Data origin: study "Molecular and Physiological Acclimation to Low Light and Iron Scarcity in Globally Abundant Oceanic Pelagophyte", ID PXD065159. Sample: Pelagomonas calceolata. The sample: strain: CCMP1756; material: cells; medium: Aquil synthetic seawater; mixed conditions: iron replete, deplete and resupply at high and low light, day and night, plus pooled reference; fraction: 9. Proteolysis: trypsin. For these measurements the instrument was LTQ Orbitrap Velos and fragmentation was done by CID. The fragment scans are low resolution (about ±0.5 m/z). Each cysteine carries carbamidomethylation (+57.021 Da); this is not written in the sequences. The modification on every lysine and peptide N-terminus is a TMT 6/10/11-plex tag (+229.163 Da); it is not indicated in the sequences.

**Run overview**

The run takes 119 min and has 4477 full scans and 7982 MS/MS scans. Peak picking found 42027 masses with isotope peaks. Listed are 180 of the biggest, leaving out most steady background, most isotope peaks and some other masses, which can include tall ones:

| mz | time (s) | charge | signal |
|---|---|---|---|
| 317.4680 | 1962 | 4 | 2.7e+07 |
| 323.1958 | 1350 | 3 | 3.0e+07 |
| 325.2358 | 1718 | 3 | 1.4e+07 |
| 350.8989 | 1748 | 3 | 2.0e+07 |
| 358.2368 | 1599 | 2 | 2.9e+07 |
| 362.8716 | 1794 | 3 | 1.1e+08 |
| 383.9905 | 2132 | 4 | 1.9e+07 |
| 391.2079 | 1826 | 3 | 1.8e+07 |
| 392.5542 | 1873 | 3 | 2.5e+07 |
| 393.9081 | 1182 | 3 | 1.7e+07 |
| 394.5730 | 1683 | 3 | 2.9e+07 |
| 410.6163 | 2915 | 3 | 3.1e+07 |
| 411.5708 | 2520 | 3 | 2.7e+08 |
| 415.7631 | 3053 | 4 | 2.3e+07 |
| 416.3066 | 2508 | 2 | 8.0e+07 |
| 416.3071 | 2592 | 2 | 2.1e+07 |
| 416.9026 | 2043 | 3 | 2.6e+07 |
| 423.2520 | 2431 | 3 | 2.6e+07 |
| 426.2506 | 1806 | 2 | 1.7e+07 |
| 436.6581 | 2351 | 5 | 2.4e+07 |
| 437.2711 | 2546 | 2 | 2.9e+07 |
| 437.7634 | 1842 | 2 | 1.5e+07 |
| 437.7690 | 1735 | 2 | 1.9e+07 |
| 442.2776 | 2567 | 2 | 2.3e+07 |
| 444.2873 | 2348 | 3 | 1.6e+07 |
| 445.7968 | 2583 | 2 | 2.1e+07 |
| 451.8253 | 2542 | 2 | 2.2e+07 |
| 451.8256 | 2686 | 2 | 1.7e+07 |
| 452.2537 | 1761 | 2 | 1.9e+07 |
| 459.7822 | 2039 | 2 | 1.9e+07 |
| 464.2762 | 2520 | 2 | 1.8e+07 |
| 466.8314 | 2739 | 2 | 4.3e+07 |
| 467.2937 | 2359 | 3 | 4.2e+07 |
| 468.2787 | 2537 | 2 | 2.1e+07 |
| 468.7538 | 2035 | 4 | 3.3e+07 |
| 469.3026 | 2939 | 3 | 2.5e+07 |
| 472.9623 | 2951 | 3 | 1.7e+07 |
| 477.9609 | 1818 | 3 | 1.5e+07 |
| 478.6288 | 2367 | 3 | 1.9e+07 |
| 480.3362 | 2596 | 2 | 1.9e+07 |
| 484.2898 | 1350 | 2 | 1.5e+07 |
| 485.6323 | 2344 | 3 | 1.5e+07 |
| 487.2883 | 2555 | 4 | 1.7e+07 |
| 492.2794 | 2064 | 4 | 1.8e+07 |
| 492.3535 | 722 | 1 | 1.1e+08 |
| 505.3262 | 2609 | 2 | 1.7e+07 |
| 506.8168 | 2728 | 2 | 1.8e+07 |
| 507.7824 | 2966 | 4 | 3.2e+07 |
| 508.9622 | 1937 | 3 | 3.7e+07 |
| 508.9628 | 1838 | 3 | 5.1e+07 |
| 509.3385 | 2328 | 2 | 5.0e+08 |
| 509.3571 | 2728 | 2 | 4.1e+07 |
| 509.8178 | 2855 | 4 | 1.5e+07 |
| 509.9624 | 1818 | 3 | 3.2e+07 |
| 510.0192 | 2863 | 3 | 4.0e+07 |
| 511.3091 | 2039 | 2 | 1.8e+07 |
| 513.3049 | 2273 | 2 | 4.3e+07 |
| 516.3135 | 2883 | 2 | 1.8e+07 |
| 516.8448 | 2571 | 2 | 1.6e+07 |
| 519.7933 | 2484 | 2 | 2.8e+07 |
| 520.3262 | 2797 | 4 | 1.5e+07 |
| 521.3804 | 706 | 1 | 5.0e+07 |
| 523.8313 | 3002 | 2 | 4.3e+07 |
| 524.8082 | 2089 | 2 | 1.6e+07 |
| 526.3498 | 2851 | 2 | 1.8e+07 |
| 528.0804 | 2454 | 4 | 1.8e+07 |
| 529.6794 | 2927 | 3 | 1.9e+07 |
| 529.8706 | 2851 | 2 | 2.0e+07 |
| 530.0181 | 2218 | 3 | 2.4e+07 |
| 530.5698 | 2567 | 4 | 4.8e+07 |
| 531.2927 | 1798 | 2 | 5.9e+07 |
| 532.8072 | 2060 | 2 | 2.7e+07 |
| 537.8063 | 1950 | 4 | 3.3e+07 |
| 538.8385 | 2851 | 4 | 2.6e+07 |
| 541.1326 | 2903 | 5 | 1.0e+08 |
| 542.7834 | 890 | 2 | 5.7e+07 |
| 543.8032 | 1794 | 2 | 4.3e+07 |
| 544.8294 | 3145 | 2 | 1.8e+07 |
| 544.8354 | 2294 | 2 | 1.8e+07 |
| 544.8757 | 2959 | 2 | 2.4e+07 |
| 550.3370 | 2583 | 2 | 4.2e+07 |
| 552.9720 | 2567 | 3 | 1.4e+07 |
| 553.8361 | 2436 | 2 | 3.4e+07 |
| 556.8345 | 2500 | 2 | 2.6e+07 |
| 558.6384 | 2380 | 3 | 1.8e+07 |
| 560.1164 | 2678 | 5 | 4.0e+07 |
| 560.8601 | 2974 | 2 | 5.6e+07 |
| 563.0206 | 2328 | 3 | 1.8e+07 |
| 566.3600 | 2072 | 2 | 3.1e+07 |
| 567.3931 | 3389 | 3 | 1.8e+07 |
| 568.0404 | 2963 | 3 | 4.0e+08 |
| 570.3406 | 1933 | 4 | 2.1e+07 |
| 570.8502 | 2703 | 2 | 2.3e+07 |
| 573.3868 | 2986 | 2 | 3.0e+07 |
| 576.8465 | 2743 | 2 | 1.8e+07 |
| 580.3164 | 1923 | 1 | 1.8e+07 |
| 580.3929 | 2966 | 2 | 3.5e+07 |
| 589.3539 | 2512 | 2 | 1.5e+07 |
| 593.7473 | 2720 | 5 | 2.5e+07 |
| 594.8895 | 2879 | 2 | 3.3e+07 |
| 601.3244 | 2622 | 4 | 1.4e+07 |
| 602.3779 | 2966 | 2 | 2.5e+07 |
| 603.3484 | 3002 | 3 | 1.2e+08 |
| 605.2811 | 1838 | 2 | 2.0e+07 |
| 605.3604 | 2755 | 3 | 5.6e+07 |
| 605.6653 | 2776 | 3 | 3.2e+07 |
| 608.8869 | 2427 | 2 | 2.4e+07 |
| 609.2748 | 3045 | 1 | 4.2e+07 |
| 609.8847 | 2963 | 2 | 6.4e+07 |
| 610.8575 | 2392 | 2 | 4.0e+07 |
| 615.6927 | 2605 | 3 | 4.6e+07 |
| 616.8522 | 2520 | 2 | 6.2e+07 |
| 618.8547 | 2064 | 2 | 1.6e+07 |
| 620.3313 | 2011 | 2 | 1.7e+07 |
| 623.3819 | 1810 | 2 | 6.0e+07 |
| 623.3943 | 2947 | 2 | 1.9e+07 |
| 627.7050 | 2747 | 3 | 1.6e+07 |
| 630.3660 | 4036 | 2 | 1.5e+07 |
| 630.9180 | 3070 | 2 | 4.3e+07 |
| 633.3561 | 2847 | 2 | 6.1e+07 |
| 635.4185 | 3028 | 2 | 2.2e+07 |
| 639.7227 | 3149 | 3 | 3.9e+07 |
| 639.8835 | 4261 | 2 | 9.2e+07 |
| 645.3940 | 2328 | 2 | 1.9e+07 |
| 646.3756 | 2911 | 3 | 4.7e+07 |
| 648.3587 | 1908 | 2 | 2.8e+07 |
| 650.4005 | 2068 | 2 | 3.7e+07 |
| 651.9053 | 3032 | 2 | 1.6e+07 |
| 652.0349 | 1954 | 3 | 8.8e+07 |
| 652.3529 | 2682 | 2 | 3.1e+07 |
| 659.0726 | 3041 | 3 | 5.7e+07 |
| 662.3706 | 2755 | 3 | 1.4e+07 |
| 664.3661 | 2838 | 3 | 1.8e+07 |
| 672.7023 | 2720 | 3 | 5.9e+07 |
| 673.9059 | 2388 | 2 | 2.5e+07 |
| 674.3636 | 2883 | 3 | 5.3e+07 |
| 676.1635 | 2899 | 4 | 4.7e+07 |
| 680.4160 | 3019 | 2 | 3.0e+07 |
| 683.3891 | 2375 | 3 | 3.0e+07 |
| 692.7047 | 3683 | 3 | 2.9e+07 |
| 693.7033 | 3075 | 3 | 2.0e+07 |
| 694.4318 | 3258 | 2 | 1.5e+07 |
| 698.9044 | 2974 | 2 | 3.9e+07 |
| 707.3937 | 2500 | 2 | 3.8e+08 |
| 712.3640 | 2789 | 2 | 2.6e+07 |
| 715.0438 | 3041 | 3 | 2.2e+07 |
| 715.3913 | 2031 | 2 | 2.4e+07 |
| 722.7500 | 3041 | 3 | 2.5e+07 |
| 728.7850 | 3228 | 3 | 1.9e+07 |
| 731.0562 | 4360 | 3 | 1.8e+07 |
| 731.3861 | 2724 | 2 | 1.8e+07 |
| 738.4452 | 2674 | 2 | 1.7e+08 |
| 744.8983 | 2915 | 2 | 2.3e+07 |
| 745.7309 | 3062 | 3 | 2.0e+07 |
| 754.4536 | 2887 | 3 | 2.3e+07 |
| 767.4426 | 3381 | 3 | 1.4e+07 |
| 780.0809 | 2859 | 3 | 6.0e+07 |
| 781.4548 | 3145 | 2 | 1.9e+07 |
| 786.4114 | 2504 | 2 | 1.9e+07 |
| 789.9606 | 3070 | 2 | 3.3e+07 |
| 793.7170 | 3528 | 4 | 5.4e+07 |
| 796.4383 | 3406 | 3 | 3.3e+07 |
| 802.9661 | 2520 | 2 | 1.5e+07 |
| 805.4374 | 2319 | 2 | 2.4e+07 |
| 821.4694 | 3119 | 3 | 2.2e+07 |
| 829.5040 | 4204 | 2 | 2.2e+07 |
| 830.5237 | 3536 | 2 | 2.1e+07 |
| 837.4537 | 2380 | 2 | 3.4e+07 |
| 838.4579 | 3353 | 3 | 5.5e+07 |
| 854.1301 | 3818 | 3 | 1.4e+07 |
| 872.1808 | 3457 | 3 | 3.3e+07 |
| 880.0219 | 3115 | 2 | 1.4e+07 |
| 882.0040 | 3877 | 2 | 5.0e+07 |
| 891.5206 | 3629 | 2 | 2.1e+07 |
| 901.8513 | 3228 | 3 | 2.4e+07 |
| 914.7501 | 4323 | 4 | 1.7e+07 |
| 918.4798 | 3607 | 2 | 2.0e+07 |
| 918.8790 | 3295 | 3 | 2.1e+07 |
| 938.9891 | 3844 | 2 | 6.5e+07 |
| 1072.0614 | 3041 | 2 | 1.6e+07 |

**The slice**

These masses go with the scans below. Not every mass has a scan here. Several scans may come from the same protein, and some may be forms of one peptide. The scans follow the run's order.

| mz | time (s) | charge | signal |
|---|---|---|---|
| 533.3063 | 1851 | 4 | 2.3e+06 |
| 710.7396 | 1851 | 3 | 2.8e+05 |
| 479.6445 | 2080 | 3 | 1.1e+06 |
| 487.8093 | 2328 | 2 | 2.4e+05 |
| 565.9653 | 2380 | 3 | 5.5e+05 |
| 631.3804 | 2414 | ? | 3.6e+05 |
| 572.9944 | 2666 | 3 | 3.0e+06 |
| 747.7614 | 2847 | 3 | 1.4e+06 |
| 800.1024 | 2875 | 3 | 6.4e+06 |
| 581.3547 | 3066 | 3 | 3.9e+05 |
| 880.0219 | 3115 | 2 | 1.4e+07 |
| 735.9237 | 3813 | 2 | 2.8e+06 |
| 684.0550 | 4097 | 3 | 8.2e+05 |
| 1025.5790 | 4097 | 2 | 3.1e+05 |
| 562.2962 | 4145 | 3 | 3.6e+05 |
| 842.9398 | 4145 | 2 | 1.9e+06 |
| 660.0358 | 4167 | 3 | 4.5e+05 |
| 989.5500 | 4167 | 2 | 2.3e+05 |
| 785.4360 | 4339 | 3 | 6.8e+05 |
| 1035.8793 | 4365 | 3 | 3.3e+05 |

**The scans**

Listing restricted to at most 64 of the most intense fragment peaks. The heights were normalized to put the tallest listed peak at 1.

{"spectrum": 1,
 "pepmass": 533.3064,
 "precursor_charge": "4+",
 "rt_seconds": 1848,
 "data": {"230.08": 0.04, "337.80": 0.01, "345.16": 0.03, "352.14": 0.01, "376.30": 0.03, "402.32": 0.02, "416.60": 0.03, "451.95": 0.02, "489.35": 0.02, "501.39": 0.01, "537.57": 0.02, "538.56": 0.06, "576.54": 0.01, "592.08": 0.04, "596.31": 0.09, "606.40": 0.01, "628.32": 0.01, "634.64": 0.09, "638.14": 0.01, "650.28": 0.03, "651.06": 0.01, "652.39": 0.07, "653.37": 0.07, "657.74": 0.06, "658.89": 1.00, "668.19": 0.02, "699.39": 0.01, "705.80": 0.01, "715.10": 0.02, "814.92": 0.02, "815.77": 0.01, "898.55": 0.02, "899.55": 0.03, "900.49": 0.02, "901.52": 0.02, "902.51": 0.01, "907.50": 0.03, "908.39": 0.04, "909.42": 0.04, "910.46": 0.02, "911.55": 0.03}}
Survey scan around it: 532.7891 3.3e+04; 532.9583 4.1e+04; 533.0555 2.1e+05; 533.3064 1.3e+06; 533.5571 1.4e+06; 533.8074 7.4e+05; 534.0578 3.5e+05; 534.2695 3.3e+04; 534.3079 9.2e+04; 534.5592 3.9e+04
Best match: DKEAGDKCYK
Probability: 90%
Source protein: Uncharacterized protein (PECAL_4P08360, A0A8J2SSQ9)
Identified fragments: 345.16 (b(1)), 376.30 (y(1)), 596.31 (y(9)(3+)), 650.28 (y(7)(2+))

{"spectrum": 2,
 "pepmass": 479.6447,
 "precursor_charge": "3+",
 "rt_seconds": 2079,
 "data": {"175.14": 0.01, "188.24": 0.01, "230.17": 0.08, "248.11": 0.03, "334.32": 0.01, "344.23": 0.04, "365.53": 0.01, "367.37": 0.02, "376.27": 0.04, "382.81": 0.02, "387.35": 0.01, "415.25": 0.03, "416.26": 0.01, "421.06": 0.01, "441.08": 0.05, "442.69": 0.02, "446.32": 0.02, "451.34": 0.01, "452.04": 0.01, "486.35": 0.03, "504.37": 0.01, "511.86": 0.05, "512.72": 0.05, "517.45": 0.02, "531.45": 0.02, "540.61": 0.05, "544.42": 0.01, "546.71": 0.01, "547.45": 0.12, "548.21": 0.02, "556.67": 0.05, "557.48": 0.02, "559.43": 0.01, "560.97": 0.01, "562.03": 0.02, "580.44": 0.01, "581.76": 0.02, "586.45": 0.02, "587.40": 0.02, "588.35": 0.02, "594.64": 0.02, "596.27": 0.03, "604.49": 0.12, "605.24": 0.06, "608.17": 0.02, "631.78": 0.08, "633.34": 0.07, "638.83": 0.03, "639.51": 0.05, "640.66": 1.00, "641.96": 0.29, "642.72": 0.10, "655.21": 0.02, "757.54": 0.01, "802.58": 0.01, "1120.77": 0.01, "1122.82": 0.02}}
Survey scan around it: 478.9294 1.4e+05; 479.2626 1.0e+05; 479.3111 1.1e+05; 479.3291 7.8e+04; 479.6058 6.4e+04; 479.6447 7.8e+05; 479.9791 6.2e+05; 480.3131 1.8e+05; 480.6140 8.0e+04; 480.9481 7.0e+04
Best match: NAAAFKK
Probability: 90%
Source protein: magnesium chelatase (PCAL00307_LOCUS4578, A0A7S3ZNS4)
Identified fragments: 344.23 (b(1)), 376.27 (y(1)), 415.25 (b(2)), 416.26 (b(2) 13C), 441.08 (y(3)(2+)), 486.35 (b(3)), 511.86 (y(5)(2+)), 547.45 (y(6)(2+))

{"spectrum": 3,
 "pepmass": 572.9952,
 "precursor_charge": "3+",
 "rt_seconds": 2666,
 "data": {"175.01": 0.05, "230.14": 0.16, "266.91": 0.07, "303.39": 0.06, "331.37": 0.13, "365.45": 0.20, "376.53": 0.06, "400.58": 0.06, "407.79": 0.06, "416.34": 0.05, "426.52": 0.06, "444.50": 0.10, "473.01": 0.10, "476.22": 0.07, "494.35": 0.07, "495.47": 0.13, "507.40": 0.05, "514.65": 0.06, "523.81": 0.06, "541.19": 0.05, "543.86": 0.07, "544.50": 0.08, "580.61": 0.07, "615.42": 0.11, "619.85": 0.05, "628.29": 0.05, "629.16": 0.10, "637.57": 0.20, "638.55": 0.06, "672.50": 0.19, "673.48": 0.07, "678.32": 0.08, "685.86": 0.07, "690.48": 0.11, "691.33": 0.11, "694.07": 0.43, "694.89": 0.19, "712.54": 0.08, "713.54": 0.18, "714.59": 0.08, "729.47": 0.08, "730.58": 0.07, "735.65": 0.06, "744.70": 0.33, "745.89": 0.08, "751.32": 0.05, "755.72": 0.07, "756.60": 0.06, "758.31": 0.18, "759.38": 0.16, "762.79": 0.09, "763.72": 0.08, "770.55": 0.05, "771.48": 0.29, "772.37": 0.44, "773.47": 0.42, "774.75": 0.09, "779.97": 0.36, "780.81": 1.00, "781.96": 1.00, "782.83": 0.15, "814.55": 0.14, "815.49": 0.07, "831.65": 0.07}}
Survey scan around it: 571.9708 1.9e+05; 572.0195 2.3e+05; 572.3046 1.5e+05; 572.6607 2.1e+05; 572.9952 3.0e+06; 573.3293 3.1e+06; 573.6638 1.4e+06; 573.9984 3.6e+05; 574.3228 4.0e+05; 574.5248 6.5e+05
Best match: no confident match

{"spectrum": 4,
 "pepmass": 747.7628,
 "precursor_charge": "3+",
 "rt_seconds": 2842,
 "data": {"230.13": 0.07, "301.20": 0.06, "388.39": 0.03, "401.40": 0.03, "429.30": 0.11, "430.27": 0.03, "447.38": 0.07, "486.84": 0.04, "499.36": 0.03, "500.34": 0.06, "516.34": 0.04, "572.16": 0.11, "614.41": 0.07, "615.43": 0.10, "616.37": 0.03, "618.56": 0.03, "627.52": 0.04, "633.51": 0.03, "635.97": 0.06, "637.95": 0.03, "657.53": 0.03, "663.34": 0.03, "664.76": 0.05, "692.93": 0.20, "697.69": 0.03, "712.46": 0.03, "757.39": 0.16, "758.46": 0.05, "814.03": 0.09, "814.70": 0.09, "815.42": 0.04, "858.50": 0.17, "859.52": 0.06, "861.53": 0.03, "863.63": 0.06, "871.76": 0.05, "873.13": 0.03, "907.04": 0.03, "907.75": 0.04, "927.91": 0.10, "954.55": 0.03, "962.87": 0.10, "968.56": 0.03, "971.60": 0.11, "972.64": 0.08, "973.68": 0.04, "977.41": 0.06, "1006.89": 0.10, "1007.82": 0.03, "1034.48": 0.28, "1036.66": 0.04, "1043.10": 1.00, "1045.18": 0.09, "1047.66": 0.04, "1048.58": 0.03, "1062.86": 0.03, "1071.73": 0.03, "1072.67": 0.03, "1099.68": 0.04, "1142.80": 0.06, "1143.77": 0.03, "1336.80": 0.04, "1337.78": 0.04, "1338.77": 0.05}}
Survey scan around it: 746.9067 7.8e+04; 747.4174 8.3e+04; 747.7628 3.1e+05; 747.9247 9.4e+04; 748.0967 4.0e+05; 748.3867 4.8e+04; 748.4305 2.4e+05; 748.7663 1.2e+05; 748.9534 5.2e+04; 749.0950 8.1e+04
Best match: AQANDEIQGIKVQVGGR
Probability: 99%
Source protein: Small ribosomal subunit protein uS3c (PCAL00307_LOCUS2754, A0A7S4E360)
Identified fragments: 301.20 (b(1)), 388.39 (y(4)), 401.40 (a(2)), 429.30 (b(2)), 430.27 (b(2) 13C), 500.34 (b(3)), 516.34 (y(5)), 572.16 (y(9)(2+)), 614.41 (b(4)), 615.43 (y(6)), 616.37 (y(6) 13C), 692.93 (y(11)(2+)), 712.46 (b(5)-NH3), 757.39 (y(12)(2+)), 814.03 (b(11)(2+)), 814.70 (y(13)(2+)), 858.50 (b(6)), 859.52 (b(6) 13C), 863.63 (b(12)(2+)), 871.76 (y(14)(2+)), 907.04 (y(15)(2+)), 927.91 (b(13)(2+)), 954.55 (b(7)-NH3), 971.60 (b(7)), 972.64 (y(7)), 973.68 (y(7) 13C), 1034.48 (b(16)(2+)), 1099.68 (b(8)), 1142.80 (y(9)), 1143.77 (y(9) 13C)

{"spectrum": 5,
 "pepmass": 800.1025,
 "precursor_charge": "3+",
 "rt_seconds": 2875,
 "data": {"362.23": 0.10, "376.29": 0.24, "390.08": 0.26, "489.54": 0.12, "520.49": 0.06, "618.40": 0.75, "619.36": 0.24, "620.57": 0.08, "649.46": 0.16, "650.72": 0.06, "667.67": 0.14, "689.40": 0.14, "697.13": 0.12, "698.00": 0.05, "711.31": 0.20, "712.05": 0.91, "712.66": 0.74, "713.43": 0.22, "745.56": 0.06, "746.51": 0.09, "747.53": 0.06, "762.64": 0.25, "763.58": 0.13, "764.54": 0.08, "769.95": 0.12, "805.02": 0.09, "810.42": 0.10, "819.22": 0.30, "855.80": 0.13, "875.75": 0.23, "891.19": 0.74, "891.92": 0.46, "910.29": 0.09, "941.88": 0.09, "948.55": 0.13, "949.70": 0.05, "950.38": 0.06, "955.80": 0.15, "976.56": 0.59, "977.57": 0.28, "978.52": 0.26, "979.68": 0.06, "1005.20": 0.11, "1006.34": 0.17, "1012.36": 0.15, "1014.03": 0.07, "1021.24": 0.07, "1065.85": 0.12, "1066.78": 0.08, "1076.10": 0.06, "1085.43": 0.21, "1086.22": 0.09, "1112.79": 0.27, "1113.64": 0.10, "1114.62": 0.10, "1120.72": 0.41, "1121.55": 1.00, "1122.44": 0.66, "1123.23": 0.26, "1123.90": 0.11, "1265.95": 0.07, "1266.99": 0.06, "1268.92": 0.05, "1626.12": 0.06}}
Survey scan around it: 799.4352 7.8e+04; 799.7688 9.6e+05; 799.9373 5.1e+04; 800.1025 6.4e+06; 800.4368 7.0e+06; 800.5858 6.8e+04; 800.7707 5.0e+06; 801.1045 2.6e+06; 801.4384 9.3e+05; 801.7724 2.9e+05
Best match: CIDATADKSSELCIK
Probability: 99%
Source protein: Uncharacterized protein (PECAL_4P08360, A0A8J2SSQ9)
Identified fragments: 362.23 (a(1)), 376.29 (y(1)), 390.08 (b(1)), 489.54 (y(2)), 618.40 (b(3)), 619.36 (b(3) 13C), 649.46 (y(3)), 667.67 (b(8)(2+)), 689.40 (b(4)), 711.31 (b(9)(2+)), 712.05 (y(8)(2+)), 762.64 (y(4)), 763.58 (y(4) 13C), 805.02 (y(10)(2+)), 819.22 (b(11)(2+)), 855.80 (y(11)(2+)), 875.75 (b(12)(2+)), 891.19 (y(12)(2+)), 891.92 (y(5)), 948.55 (y(13)(2+)), 955.80 (b(13)(2+)), 976.56 (b(7)), 977.57 (b(7) 13C), 1005.20 (y(14)(2+)), 1012.36 (b(14)(2+)), 1065.85 (y(7)), 1066.78 (y(7) 13C)

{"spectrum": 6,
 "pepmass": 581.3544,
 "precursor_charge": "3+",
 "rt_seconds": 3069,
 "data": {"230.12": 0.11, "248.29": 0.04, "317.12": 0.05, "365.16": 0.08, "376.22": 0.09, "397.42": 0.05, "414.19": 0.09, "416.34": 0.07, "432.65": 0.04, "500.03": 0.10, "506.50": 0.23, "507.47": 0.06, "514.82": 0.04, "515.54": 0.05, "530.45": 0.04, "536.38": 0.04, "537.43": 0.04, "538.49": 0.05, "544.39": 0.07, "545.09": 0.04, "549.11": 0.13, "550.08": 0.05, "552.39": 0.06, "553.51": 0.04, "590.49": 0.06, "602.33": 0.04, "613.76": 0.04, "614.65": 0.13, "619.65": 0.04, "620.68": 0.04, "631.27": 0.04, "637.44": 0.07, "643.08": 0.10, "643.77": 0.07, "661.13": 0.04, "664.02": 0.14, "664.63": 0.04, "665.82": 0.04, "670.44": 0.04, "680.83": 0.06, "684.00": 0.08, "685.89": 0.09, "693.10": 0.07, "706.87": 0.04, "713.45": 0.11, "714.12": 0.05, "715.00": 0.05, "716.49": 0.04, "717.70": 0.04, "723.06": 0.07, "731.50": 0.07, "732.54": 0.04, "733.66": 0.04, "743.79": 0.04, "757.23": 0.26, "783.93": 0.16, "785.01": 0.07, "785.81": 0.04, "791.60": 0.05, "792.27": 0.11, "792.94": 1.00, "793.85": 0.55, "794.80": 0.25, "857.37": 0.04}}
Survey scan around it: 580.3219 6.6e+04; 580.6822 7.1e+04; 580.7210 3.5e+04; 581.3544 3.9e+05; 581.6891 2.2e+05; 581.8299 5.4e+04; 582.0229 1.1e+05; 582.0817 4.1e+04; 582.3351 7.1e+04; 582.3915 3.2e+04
Best match: SVVSEFMKK
Probability: 90%
Source protein: magnesium chelatase (PCAL00307_LOCUS4578, A0A7S3ZNS4)
Identified fragments: 317.12 (b(1)), 376.22 (y(1)), 416.34 (b(2)), 506.50 (y(4)(2+)), 602.33 (b(4)), 614.65 (y(6)(2+)), 664.02 (y(7)(2+)), 713.45 (y(8)(2+) or b(5)-H2O), 731.50 (b(5)), 732.54 (b(5) 13C), 733.66 (y(2))

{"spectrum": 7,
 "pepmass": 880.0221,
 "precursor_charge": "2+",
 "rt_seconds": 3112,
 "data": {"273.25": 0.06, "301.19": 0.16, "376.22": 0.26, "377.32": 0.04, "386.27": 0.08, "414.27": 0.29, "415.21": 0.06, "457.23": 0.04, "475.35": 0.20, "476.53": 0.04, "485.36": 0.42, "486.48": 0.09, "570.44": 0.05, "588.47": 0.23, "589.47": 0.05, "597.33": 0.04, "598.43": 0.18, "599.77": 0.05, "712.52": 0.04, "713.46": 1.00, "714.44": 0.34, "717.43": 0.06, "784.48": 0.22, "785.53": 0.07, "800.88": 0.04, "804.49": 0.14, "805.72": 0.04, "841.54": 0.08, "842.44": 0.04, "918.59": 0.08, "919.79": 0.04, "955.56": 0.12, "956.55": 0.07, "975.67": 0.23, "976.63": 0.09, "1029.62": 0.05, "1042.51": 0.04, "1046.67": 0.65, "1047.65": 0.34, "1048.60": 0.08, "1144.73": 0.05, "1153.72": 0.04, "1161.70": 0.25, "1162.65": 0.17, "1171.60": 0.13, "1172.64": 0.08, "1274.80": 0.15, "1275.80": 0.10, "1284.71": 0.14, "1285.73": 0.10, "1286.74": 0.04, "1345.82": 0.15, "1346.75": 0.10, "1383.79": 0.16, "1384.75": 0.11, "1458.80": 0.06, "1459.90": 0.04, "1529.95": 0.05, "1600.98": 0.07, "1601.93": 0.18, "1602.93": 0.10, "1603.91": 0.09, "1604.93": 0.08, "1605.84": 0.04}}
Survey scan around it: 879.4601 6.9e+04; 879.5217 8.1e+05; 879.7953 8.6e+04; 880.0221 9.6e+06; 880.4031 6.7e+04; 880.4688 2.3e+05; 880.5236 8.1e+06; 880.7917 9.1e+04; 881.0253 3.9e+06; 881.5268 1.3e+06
Best match: ALALDAGNSEIVK
Probability: 99%
Source protein: Uncharacterized protein (PECAL_4P08360, A0A8J2SSQ9)
Identified fragments: 273.25 (a(1)), 301.19 (b(1)), 376.22 (y(1)), 377.32 (y(1) 13C), 386.27 (a(2)), 414.27 (b(2)), 415.21 (b(2) 13C), 475.35 (y(2)), 476.53 (y(2) 13C), 485.36 (b(3)), 486.48 (b(3) 13C), 588.47 (y(3)), 589.47 (y(3) 13C), 598.43 (b(4)), 713.46 (b(5)), 714.44 (b(5) 13C), 717.43 (y(4)), 784.48 (b(6)), 785.53 (b(6) 13C), 804.49 (y(5)), 841.54 (b(7)), 842.44 (b(7) 13C), 918.59 (y(6)), 955.56 (b(8)), 956.55 (b(8) 13C), 975.67 (y(7)), 976.63 (y(7) 13C), 1029.62 (y(8)-NH3), 1042.51 (b(9)), 1046.67 (y(8)), 1047.65 (y(8) 13C), 1144.73 (y(9)-NH3), 1153.72 (b(10)-H2O), 1161.70 (y(9)), 1162.65 (y(9) 13C), 1171.60 (b(10)), 1172.64 (b(10) 13C), 1274.80 (y(10)), 1275.80 (y(10) 13C), 1284.71 (b(11)), 1285.73 (b(11) 13C), 1345.82 (y(11)), 1346.75 (y(11) 13C), 1383.79 (b(12)), 1384.75 (b(12) 13C), 1458.80 (y(12)), 1459.90 (y(12) 13C)

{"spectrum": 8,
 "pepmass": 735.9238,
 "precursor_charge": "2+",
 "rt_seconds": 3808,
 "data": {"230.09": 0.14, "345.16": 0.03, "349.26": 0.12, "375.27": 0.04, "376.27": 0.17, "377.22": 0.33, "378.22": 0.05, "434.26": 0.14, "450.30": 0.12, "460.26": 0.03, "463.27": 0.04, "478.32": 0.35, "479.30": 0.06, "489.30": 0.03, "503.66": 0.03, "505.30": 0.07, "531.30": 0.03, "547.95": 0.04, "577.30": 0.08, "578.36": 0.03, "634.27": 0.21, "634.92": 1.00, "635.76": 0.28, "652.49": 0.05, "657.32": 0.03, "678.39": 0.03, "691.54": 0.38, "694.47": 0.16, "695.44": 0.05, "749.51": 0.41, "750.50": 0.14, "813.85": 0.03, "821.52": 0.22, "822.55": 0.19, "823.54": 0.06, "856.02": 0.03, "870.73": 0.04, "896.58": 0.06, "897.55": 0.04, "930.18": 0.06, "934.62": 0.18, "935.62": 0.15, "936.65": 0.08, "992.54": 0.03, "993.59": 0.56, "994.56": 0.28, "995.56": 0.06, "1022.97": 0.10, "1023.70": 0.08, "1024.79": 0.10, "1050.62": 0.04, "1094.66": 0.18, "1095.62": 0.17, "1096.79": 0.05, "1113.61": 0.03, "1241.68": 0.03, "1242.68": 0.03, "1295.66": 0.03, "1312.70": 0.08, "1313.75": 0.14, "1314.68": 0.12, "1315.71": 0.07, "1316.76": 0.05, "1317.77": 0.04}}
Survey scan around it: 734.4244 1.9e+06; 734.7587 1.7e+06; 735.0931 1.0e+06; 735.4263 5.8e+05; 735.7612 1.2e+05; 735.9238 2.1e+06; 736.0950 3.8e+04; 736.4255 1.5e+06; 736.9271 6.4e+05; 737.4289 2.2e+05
Best match: FTPFPFEK
Probability: 99%
Source protein: Malate dehydrogenase (PECAL_4P06640, A0A8J2WZ72)
Identified fragments: 349.26 (a(1)), 375.27 (y(4)(2+)), 376.27 (y(1)), 377.22 (b(1)), 378.22 (b(1) 13C), 450.30 (a(2)), 460.26 (b(2)-H2O), 478.32 (b(2)), 479.30 (b(2) 13C), 505.30 (y(2)), 547.95 (y(7)(2+)), 652.49 (y(3)), 694.47 (a(4)), 749.51 (y(4)), 750.50 (y(4) 13C), 896.58 (y(5)), 993.59 (y(6)), 994.56 (y(6) 13C), 1094.66 (y(7)), 1095.62 (b(7)), 1096.79 (b(7) 13C)

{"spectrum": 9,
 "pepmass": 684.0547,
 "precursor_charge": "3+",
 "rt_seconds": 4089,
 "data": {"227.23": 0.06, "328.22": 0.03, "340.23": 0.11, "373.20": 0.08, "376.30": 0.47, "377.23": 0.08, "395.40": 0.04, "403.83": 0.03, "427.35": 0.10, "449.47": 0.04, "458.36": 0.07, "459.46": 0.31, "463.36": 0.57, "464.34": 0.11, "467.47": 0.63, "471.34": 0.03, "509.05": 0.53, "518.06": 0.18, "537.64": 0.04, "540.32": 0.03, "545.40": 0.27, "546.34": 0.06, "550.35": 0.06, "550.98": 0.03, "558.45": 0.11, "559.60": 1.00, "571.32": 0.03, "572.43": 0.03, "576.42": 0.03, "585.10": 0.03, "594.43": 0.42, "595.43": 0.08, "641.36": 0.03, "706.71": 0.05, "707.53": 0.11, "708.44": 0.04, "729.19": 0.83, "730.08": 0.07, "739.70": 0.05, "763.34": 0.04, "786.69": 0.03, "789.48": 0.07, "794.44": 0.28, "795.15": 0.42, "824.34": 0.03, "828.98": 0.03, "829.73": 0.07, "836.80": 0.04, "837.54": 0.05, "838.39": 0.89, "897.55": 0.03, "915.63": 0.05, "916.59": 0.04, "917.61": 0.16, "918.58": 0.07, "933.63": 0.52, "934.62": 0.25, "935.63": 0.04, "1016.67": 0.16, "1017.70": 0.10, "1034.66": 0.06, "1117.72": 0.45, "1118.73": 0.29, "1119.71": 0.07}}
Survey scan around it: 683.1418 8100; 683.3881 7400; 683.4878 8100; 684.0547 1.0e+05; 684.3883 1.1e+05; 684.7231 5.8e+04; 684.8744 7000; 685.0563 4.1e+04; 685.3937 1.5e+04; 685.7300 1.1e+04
Best match: ALMPFQVTPELMSK
Probability: 99%
Source protein: ornithine carbamoyltransferase (PECAL_3P14120, A0A8J2WWN3)
Identified fragments: 376.30 (y(1)), 377.23 (y(1) 13C), 459.46 (b(6)(2+)), 463.36 (y(2)), 464.34 (y(2) 13C), 467.47 (y(6)(2+)), 509.05 (b(7)(2+)), 518.06 (y(7)(2+)), 545.40 (b(3)), 546.34 (b(3) 13C), 550.35 (b(8)-H2O(2+)), 558.45 (y(8)-H2O(2+)), 559.60 (b(8)(2+)), 576.42 (y(3)-H2O), 594.43 (y(3)), 595.43 (y(3) 13C), 707.53 (y(4)), 708.44 (y(4) 13C), 729.19 (b(11)(2+)), 789.48 (b(5)), 794.44 (b(12)(2+)), 828.98 (b(13)-H2O(2+)), 838.39 (b(13)(2+)), 915.63 (y(6)-H2O), 917.61 (b(6)), 918.58 (b(6) 13C), 933.63 (y(6)), 934.62 (y(6) 13C), 1016.67 (b(7)), 1017.70 (b(7) 13C), 1034.66 (y(7)), 1117.72 (b(8)), 1118.73 (b(8) 13C)

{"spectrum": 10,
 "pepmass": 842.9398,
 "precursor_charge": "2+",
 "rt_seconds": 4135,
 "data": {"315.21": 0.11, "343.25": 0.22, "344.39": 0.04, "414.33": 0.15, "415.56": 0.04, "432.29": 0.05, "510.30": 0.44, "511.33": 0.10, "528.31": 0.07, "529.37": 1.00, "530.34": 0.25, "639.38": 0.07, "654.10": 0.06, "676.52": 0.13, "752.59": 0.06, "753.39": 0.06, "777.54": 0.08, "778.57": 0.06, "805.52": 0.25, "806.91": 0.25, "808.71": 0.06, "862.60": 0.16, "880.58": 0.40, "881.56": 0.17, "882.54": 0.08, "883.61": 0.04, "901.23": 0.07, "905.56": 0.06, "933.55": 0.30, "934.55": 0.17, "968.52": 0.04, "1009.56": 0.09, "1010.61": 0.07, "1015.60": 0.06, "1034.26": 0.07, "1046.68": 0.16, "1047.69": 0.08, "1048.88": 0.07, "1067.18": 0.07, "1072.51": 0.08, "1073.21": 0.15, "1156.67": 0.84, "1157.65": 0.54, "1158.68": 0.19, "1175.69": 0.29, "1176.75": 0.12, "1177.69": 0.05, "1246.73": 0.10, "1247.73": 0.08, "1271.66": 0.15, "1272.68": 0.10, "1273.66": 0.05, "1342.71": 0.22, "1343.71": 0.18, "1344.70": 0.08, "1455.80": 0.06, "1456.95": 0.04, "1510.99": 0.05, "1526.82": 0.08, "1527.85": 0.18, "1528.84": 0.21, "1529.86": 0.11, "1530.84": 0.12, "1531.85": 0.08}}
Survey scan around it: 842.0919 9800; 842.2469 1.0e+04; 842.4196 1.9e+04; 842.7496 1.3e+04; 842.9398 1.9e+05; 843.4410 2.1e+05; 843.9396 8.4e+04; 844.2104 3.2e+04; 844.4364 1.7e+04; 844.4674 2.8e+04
Best match: LADFEGAIEAYTR
Probability: 99%
Source protein: Uncharacterized protein (PECAL_4P08360, A0A8J2SSQ9)
Identified fragments: 315.21 (a(1)), 343.25 (b(1)), 414.33 (b(2)), 510.30 (y(4)), 529.37 (b(3)), 530.34 (b(3) 13C), 639.38 (y(5)), 676.52 (b(4)), 752.59 (y(6)), 777.54 (a(5)), 805.52 (b(5)), 862.60 (b(6)), 880.58 (y(8)), 881.56 (y(8) 13C), 905.56 (a(7)), 933.55 (b(7)), 934.55 (b(7) 13C), 1009.56 (y(9)), 1010.61 (y(9) 13C), 1046.68 (b(8)), 1047.69 (b(8) 13C), 1156.67 (y(10)), 1157.65 (y(10) 13C), 1175.69 (b(9)), 1176.75 (b(9) 13C), 1246.73 (b(10)), 1247.73 (b(10) 13C), 1271.66 (y(11)), 1272.68 (y(11) 13C), 1342.71 (y(12)), 1343.71 (y(12) 13C), 1510.99 (b(12))

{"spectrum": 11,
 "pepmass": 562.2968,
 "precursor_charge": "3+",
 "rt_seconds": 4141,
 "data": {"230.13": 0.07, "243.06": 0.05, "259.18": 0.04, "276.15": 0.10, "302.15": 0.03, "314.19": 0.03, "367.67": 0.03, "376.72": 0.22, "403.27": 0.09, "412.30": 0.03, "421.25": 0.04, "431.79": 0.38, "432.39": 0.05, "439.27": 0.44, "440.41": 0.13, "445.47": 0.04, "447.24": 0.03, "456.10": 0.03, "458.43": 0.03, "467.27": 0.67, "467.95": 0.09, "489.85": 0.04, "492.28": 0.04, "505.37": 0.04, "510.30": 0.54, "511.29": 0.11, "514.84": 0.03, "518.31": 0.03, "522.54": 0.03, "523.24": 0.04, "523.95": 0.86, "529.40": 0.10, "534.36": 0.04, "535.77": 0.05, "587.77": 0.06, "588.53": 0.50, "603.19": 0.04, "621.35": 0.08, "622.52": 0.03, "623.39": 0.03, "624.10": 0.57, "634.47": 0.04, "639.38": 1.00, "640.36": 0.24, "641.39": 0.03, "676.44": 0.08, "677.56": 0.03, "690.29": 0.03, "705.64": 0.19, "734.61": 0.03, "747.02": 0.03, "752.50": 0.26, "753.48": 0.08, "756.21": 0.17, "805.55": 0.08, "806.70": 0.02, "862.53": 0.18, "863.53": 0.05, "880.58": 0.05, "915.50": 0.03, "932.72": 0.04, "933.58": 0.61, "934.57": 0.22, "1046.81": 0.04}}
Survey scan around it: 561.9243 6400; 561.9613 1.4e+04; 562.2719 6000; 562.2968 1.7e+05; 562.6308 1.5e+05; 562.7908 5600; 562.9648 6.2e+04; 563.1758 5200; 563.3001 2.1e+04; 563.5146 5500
Same neutral mass as scan 10, at another charge and at about the same time. Recurring here: that scan's b(4), b(5), b(6), b(7), y(4), y(5), y(6) and y(8).
Best match: LADFEGAIEAYTR
Probability: 99%
Source protein: Uncharacterized protein (PECAL_4P08360, A0A8J2SSQ9)
Identified fragments: 259.18 (y(2)-NH3), 276.15 (y(2)), 376.72 (y(6)(2+)), 403.27 (y(7)-H2O(2+) or b(5)(2+)), 412.30 (y(7)(2+)), 421.25 (y(3)-H2O), 431.79 (b(6)(2+)), 439.27 (y(3)), 440.41 (y(3) 13C), 467.27 (b(7)(2+)), 492.28 (y(4)-H2O), 505.37 (y(9)(2+)), 510.30 (y(4)), 511.29 (y(4) 13C), 523.95 (b(8)(2+)), 529.40 (b(3)), 588.53 (b(9)(2+)), 621.35 (y(5)-H2O), 622.52 (y(5)-H2O 13C), 624.10 (b(10)(2+)), 639.38 (y(5)), 640.36 (y(5) 13C), 676.44 (b(4)), 677.56 (b(4) 13C), 705.64 (b(11)(2+)), 752.50 (y(6)), 753.48 (y(6) 13C), 756.21 (b(12)(2+)), 805.55 (b(5)), 806.70 (b(5) 13C), 862.53 (b(6)), 880.58 (y(8)), 915.50 (b(7)-H2O), 933.58 (b(7)), 934.57 (b(7) 13C)

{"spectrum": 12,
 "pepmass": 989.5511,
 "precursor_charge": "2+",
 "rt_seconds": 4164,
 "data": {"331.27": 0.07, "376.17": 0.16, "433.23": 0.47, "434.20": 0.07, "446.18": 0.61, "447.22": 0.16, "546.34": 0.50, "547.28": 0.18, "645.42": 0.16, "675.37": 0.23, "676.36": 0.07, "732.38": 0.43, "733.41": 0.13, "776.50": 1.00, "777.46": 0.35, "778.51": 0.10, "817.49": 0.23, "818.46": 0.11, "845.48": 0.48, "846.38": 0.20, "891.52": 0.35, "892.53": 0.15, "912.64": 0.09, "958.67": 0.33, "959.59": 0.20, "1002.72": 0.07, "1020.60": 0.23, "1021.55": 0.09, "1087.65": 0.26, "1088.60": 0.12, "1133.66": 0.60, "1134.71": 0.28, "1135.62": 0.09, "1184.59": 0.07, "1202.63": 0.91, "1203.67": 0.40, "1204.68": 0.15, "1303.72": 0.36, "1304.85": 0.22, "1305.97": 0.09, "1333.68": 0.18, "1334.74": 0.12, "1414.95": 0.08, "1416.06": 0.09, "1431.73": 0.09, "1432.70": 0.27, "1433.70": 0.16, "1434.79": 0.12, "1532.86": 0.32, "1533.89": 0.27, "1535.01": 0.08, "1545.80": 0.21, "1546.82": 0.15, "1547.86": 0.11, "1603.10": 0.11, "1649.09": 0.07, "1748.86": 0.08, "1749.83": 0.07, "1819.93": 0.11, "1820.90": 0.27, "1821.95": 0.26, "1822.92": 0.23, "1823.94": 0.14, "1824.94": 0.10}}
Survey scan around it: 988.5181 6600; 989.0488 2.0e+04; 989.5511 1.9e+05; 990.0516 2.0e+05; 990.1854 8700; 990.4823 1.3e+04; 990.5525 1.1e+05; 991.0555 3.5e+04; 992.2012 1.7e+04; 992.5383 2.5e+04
Best match: TDTQGILEDMVLGK
Probability: 99%
Source protein: Malate dehydrogenase (PECAL_4P06640, A0A8J2WZ72)
Identified fragments: 331.27 (b(1)), 376.17 (y(1)), 433.23 (y(2)), 434.20 (y(2) 13C), 446.18 (b(2)), 447.22 (b(2) 13C), 546.34 (y(3)), 547.28 (b(3)), 645.42 (y(4)), 675.37 (b(4)), 676.36 (b(4) 13C), 732.38 (b(5)), 733.41 (b(5) 13C), 776.50 (y(5)), 777.46 (y(5) 13C), 817.49 (a(6)), 845.48 (b(6)), 846.38 (b(6) 13C), 891.52 (y(6)), 892.53 (y(6) 13C), 958.67 (b(7)), 959.59 (b(7) 13C), 1002.72 (y(7)-H2O), 1020.60 (y(7)), 1021.55 (y(7) 13C), 1087.65 (b(8)), 1088.60 (b(8) 13C), 1133.66 (y(8)), 1134.71 (y(8) 13C), 1184.59 (b(9)-H2O), 1202.63 (b(9)), 1203.67 (b(9) 13C), 1303.72 (y(10)), 1304.85 (y(10) 13C), 1333.68 (b(10)), 1334.74 (b(10) 13C), 1431.73 (y(11)), 1432.70 (b(11)), 1433.70 (b(11) 13C), 1532.86 (y(12)), 1533.89 (y(12) 13C), 1545.80 (b(12)), 1546.82 (b(12) 13C)

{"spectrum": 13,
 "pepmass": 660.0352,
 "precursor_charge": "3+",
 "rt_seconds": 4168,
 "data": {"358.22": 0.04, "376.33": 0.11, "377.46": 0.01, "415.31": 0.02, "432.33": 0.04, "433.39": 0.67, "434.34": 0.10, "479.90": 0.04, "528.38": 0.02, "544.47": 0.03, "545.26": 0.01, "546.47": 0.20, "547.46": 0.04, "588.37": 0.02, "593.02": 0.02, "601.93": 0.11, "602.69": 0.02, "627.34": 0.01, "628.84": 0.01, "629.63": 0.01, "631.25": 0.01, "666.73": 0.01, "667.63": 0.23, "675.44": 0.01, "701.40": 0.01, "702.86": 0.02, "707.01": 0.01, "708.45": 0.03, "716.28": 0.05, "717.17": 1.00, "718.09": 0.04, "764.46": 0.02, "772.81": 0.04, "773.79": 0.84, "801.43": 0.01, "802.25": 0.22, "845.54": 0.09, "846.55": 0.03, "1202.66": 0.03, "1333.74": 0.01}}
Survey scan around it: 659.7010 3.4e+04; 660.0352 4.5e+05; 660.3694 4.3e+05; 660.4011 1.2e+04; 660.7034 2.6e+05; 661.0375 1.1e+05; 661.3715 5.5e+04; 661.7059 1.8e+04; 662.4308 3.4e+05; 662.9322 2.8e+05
Same neutral mass as scan 12, in a different charge state and at about the same time. The peaks in common include that scan's b(4), b(6), b(9), b(10), y(1), y(2) and y(3).
Best match: TDTQGILEDMVLGK
Probability: 99%
Source protein: Malate dehydrogenase (PECAL_4P06640, A0A8J2WZ72)
Identified fragments: 376.33 (y(1)), 377.46 (y(1) 13C), 415.31 (y(2)-H2O), 433.39 (y(2)), 434.34 (y(2) 13C), 479.90 (b(7)(2+)), 544.47 (b(8)(2+)), 546.47 (y(3)), 601.93 (b(9)(2+)), 667.63 (b(10)(2+)), 675.44 (b(4)), 717.17 (b(11)(2+)), 773.79 (b(12)(2+)), 802.25 (b(13)(2+)), 845.54 (b(6)), 846.55 (b(6) 13C), 1202.66 (b(9)), 1333.74 (b(10))

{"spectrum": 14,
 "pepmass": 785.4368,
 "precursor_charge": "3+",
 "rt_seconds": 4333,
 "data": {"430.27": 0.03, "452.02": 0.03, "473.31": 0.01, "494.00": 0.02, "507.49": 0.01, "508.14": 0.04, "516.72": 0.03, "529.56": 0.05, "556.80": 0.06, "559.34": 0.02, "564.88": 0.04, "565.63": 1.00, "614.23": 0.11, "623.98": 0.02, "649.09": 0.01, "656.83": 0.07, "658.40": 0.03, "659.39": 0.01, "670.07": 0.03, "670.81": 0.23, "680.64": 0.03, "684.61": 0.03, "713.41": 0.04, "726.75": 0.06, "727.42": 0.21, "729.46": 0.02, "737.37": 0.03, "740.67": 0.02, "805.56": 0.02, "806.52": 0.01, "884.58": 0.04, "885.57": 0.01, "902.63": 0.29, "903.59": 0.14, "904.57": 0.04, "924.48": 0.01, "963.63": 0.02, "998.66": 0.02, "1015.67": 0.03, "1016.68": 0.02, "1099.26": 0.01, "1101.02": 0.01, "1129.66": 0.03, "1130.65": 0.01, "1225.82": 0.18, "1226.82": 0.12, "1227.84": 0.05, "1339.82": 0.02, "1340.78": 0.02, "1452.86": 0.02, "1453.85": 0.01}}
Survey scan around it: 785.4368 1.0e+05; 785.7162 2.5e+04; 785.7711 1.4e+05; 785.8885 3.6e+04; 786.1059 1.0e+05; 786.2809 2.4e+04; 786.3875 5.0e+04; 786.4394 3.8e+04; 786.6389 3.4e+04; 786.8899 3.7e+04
Best match: ERPSVSEDPLLPFVEALAR
Probability: 99%
Source protein: Ribosomal silencing factor RsfS (PECAL_3P20250, A0A8J2SJM5)
Identified fragments: 430.27 (y(4)), 452.02 (y(8)(2+)), 559.34 (y(5)), 564.88 (y(10)(2+)), 614.23 (b(9)(2+)), 658.40 (y(6)), 659.39 (y(6) 13C), 670.81 (b(10)(2+) or y(12)(2+)), 805.56 (y(7)), 806.52 (y(7) 13C), 884.58 (y(8)-H2O), 902.63 (y(8)), 903.59 (y(8) 13C), 1015.67 (y(9)), 1016.68 (y(9) 13C), 1129.66 (b(8)), 1130.65 (b(8) 13C), 1225.82 (y(11)), 1226.82 (y(11) 13C), 1339.82 (b(10)), 1452.86 (b(11)), 1453.85 (b(11) 13C)

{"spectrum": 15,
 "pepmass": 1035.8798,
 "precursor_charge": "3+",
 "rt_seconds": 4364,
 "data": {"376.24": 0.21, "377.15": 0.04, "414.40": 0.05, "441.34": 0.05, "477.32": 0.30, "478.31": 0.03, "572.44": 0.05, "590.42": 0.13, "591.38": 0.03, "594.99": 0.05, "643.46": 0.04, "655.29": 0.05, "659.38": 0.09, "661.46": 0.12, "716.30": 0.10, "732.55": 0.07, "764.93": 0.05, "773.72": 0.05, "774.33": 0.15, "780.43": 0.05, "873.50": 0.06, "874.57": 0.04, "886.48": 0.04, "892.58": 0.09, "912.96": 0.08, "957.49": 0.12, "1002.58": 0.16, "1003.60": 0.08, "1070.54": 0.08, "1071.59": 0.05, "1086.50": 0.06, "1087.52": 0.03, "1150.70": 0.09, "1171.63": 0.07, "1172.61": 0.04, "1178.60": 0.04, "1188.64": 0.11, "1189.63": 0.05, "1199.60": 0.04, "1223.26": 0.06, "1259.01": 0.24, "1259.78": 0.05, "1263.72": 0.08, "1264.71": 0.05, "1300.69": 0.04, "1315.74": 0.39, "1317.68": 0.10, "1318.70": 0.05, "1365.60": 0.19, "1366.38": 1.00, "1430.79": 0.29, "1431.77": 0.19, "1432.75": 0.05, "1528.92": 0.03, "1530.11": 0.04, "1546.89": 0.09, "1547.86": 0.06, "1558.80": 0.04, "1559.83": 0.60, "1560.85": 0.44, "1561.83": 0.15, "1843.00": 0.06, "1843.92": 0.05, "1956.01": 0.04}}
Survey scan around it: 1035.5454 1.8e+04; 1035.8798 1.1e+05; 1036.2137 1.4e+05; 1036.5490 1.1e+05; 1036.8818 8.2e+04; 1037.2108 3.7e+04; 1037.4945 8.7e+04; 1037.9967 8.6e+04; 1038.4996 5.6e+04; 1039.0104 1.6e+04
Best match: IAGPTGFEWEIEPSVLEECAALTK
Probability: 99%
Source protein: ornithine carbamoyltransferase (PECAL_3P14120, A0A8J2WWN3)
Identified fragments: 376.24 (y(1)), 377.15 (y(1) 13C), 414.40 (b(2)), 477.32 (y(2)), 478.31 (y(2) 13C), 572.44 (y(3)-H2O), 590.42 (y(3)), 591.38 (y(3) 13C), 643.46 (y(4)-H2O), 659.38 (b(10)(2+)), 661.46 (y(4)), 732.55 (y(5)), 764.93 (y(12)-H2O(2+)), 774.33 (y(12)(2+)), 780.43 (b(12)(2+)), 873.50 (b(7)), 892.58 (y(6)), 912.96 (b(15)-H2O(2+)), 1002.58 (b(8)), 1150.70 (y(8)), 1178.60 (b(19)-H2O(2+)), 1188.64 (b(9)), 1189.63 (b(9) 13C), 1223.26 (b(20)(2+)), 1259.01 (b(21)(2+)), 1263.72 (y(9)), 1264.71 (y(9) 13C), 1317.68 (b(10)), 1318.70 (b(10) 13C), 1365.60 (b(23)(2+)), 1430.79 (b(11)), 1528.92 (y(12)-H2O), 1546.89 (y(12)), 1547.86 (y(12) 13C), 1559.83 (b(12)), 1560.85 (b(12) 13C), 1843.00 (b(15)), 1843.92 (b(15) 13C), 1956.01 (b(16))

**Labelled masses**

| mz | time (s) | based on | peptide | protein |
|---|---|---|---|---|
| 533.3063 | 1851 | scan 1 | DKEAGDKCYK | Uncharacterized protein (A0A8J2SSQ9) |
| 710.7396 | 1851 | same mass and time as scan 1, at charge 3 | DKEAGDKCYK | Uncharacterized protein (A0A8J2SSQ9) |
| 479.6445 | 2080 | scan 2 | NAAAFKK | magnesium chelatase (A0A7S3ZNS4) |
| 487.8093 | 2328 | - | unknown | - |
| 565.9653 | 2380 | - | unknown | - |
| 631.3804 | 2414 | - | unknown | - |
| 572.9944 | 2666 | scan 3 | unknown | - |
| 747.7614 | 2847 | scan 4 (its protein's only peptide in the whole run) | AQANDEIQGIKVQVGGR | Small ribosomal subunit protein uS3c (A0A7S4E360) (rests on one peptide) |
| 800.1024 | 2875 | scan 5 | CIDATADKSSELCIK | Uncharacterized protein (A0A8J2SSQ9) |
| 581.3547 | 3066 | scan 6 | SVVSEFMKK | magnesium chelatase (A0A7S3ZNS4) |
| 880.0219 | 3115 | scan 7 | ALALDAGNSEIVK | Uncharacterized protein (A0A8J2SSQ9) |
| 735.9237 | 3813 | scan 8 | FTPFPFEK | Malate dehydrogenase (A0A8J2WZ72) |
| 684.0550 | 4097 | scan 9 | ALMPFQVTPELMSK | ornithine carbamoyltransferase (A0A8J2WWN3) |
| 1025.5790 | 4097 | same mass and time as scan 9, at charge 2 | ALMPFQVTPELMSK | ornithine carbamoyltransferase (A0A8J2WWN3) |
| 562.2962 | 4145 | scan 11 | LADFEGAIEAYTR | Uncharacterized protein (A0A8J2SSQ9) |
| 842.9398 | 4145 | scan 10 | LADFEGAIEAYTR | Uncharacterized protein (A0A8J2SSQ9) |
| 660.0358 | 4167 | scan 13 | TDTQGILEDMVLGK | Malate dehydrogenase (A0A8J2WZ72) |
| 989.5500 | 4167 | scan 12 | TDTQGILEDMVLGK | Malate dehydrogenase (A0A8J2WZ72) |
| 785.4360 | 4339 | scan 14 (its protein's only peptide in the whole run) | ERPSVSEDPLLPFVEALAR | Ribosomal silencing factor RsfS (A0A8J2SJM5) (rests on one peptide) |
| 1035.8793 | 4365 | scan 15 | IAGPTGFEWEIEPSVLEECAALTK | ornithine carbamoyltransferase (A0A8J2WWN3) |

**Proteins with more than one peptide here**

- Scans 1, 5, 7, 10 and 11: 4 peptides of Uncharacterized protein (PECAL_4P08360, A0A8J2SSQ9). These scans cover residues 112-124 and 150-187 of its 330 residues.
- Scans 2 and 6: 2 peptides of magnesium chelatase (PCAL00307_LOCUS4578, A0A7S3ZNS4). These scans cover residues 132-138 and 202-210 of its 1402 residues.
- Scans 8, 12 and 13: 2 peptides of Malate dehydrogenase (PECAL_4P06640, A0A8J2WZ72). These scans cover residues 255-268 and 412-419 of its 419 residues.
- Scans 9 and 15: 2 peptides of ornithine carbamoyltransferase (PECAL_3P14120, A0A8J2WWN3). These scans cover residues 186-209 and 252-265 of its 319 residues.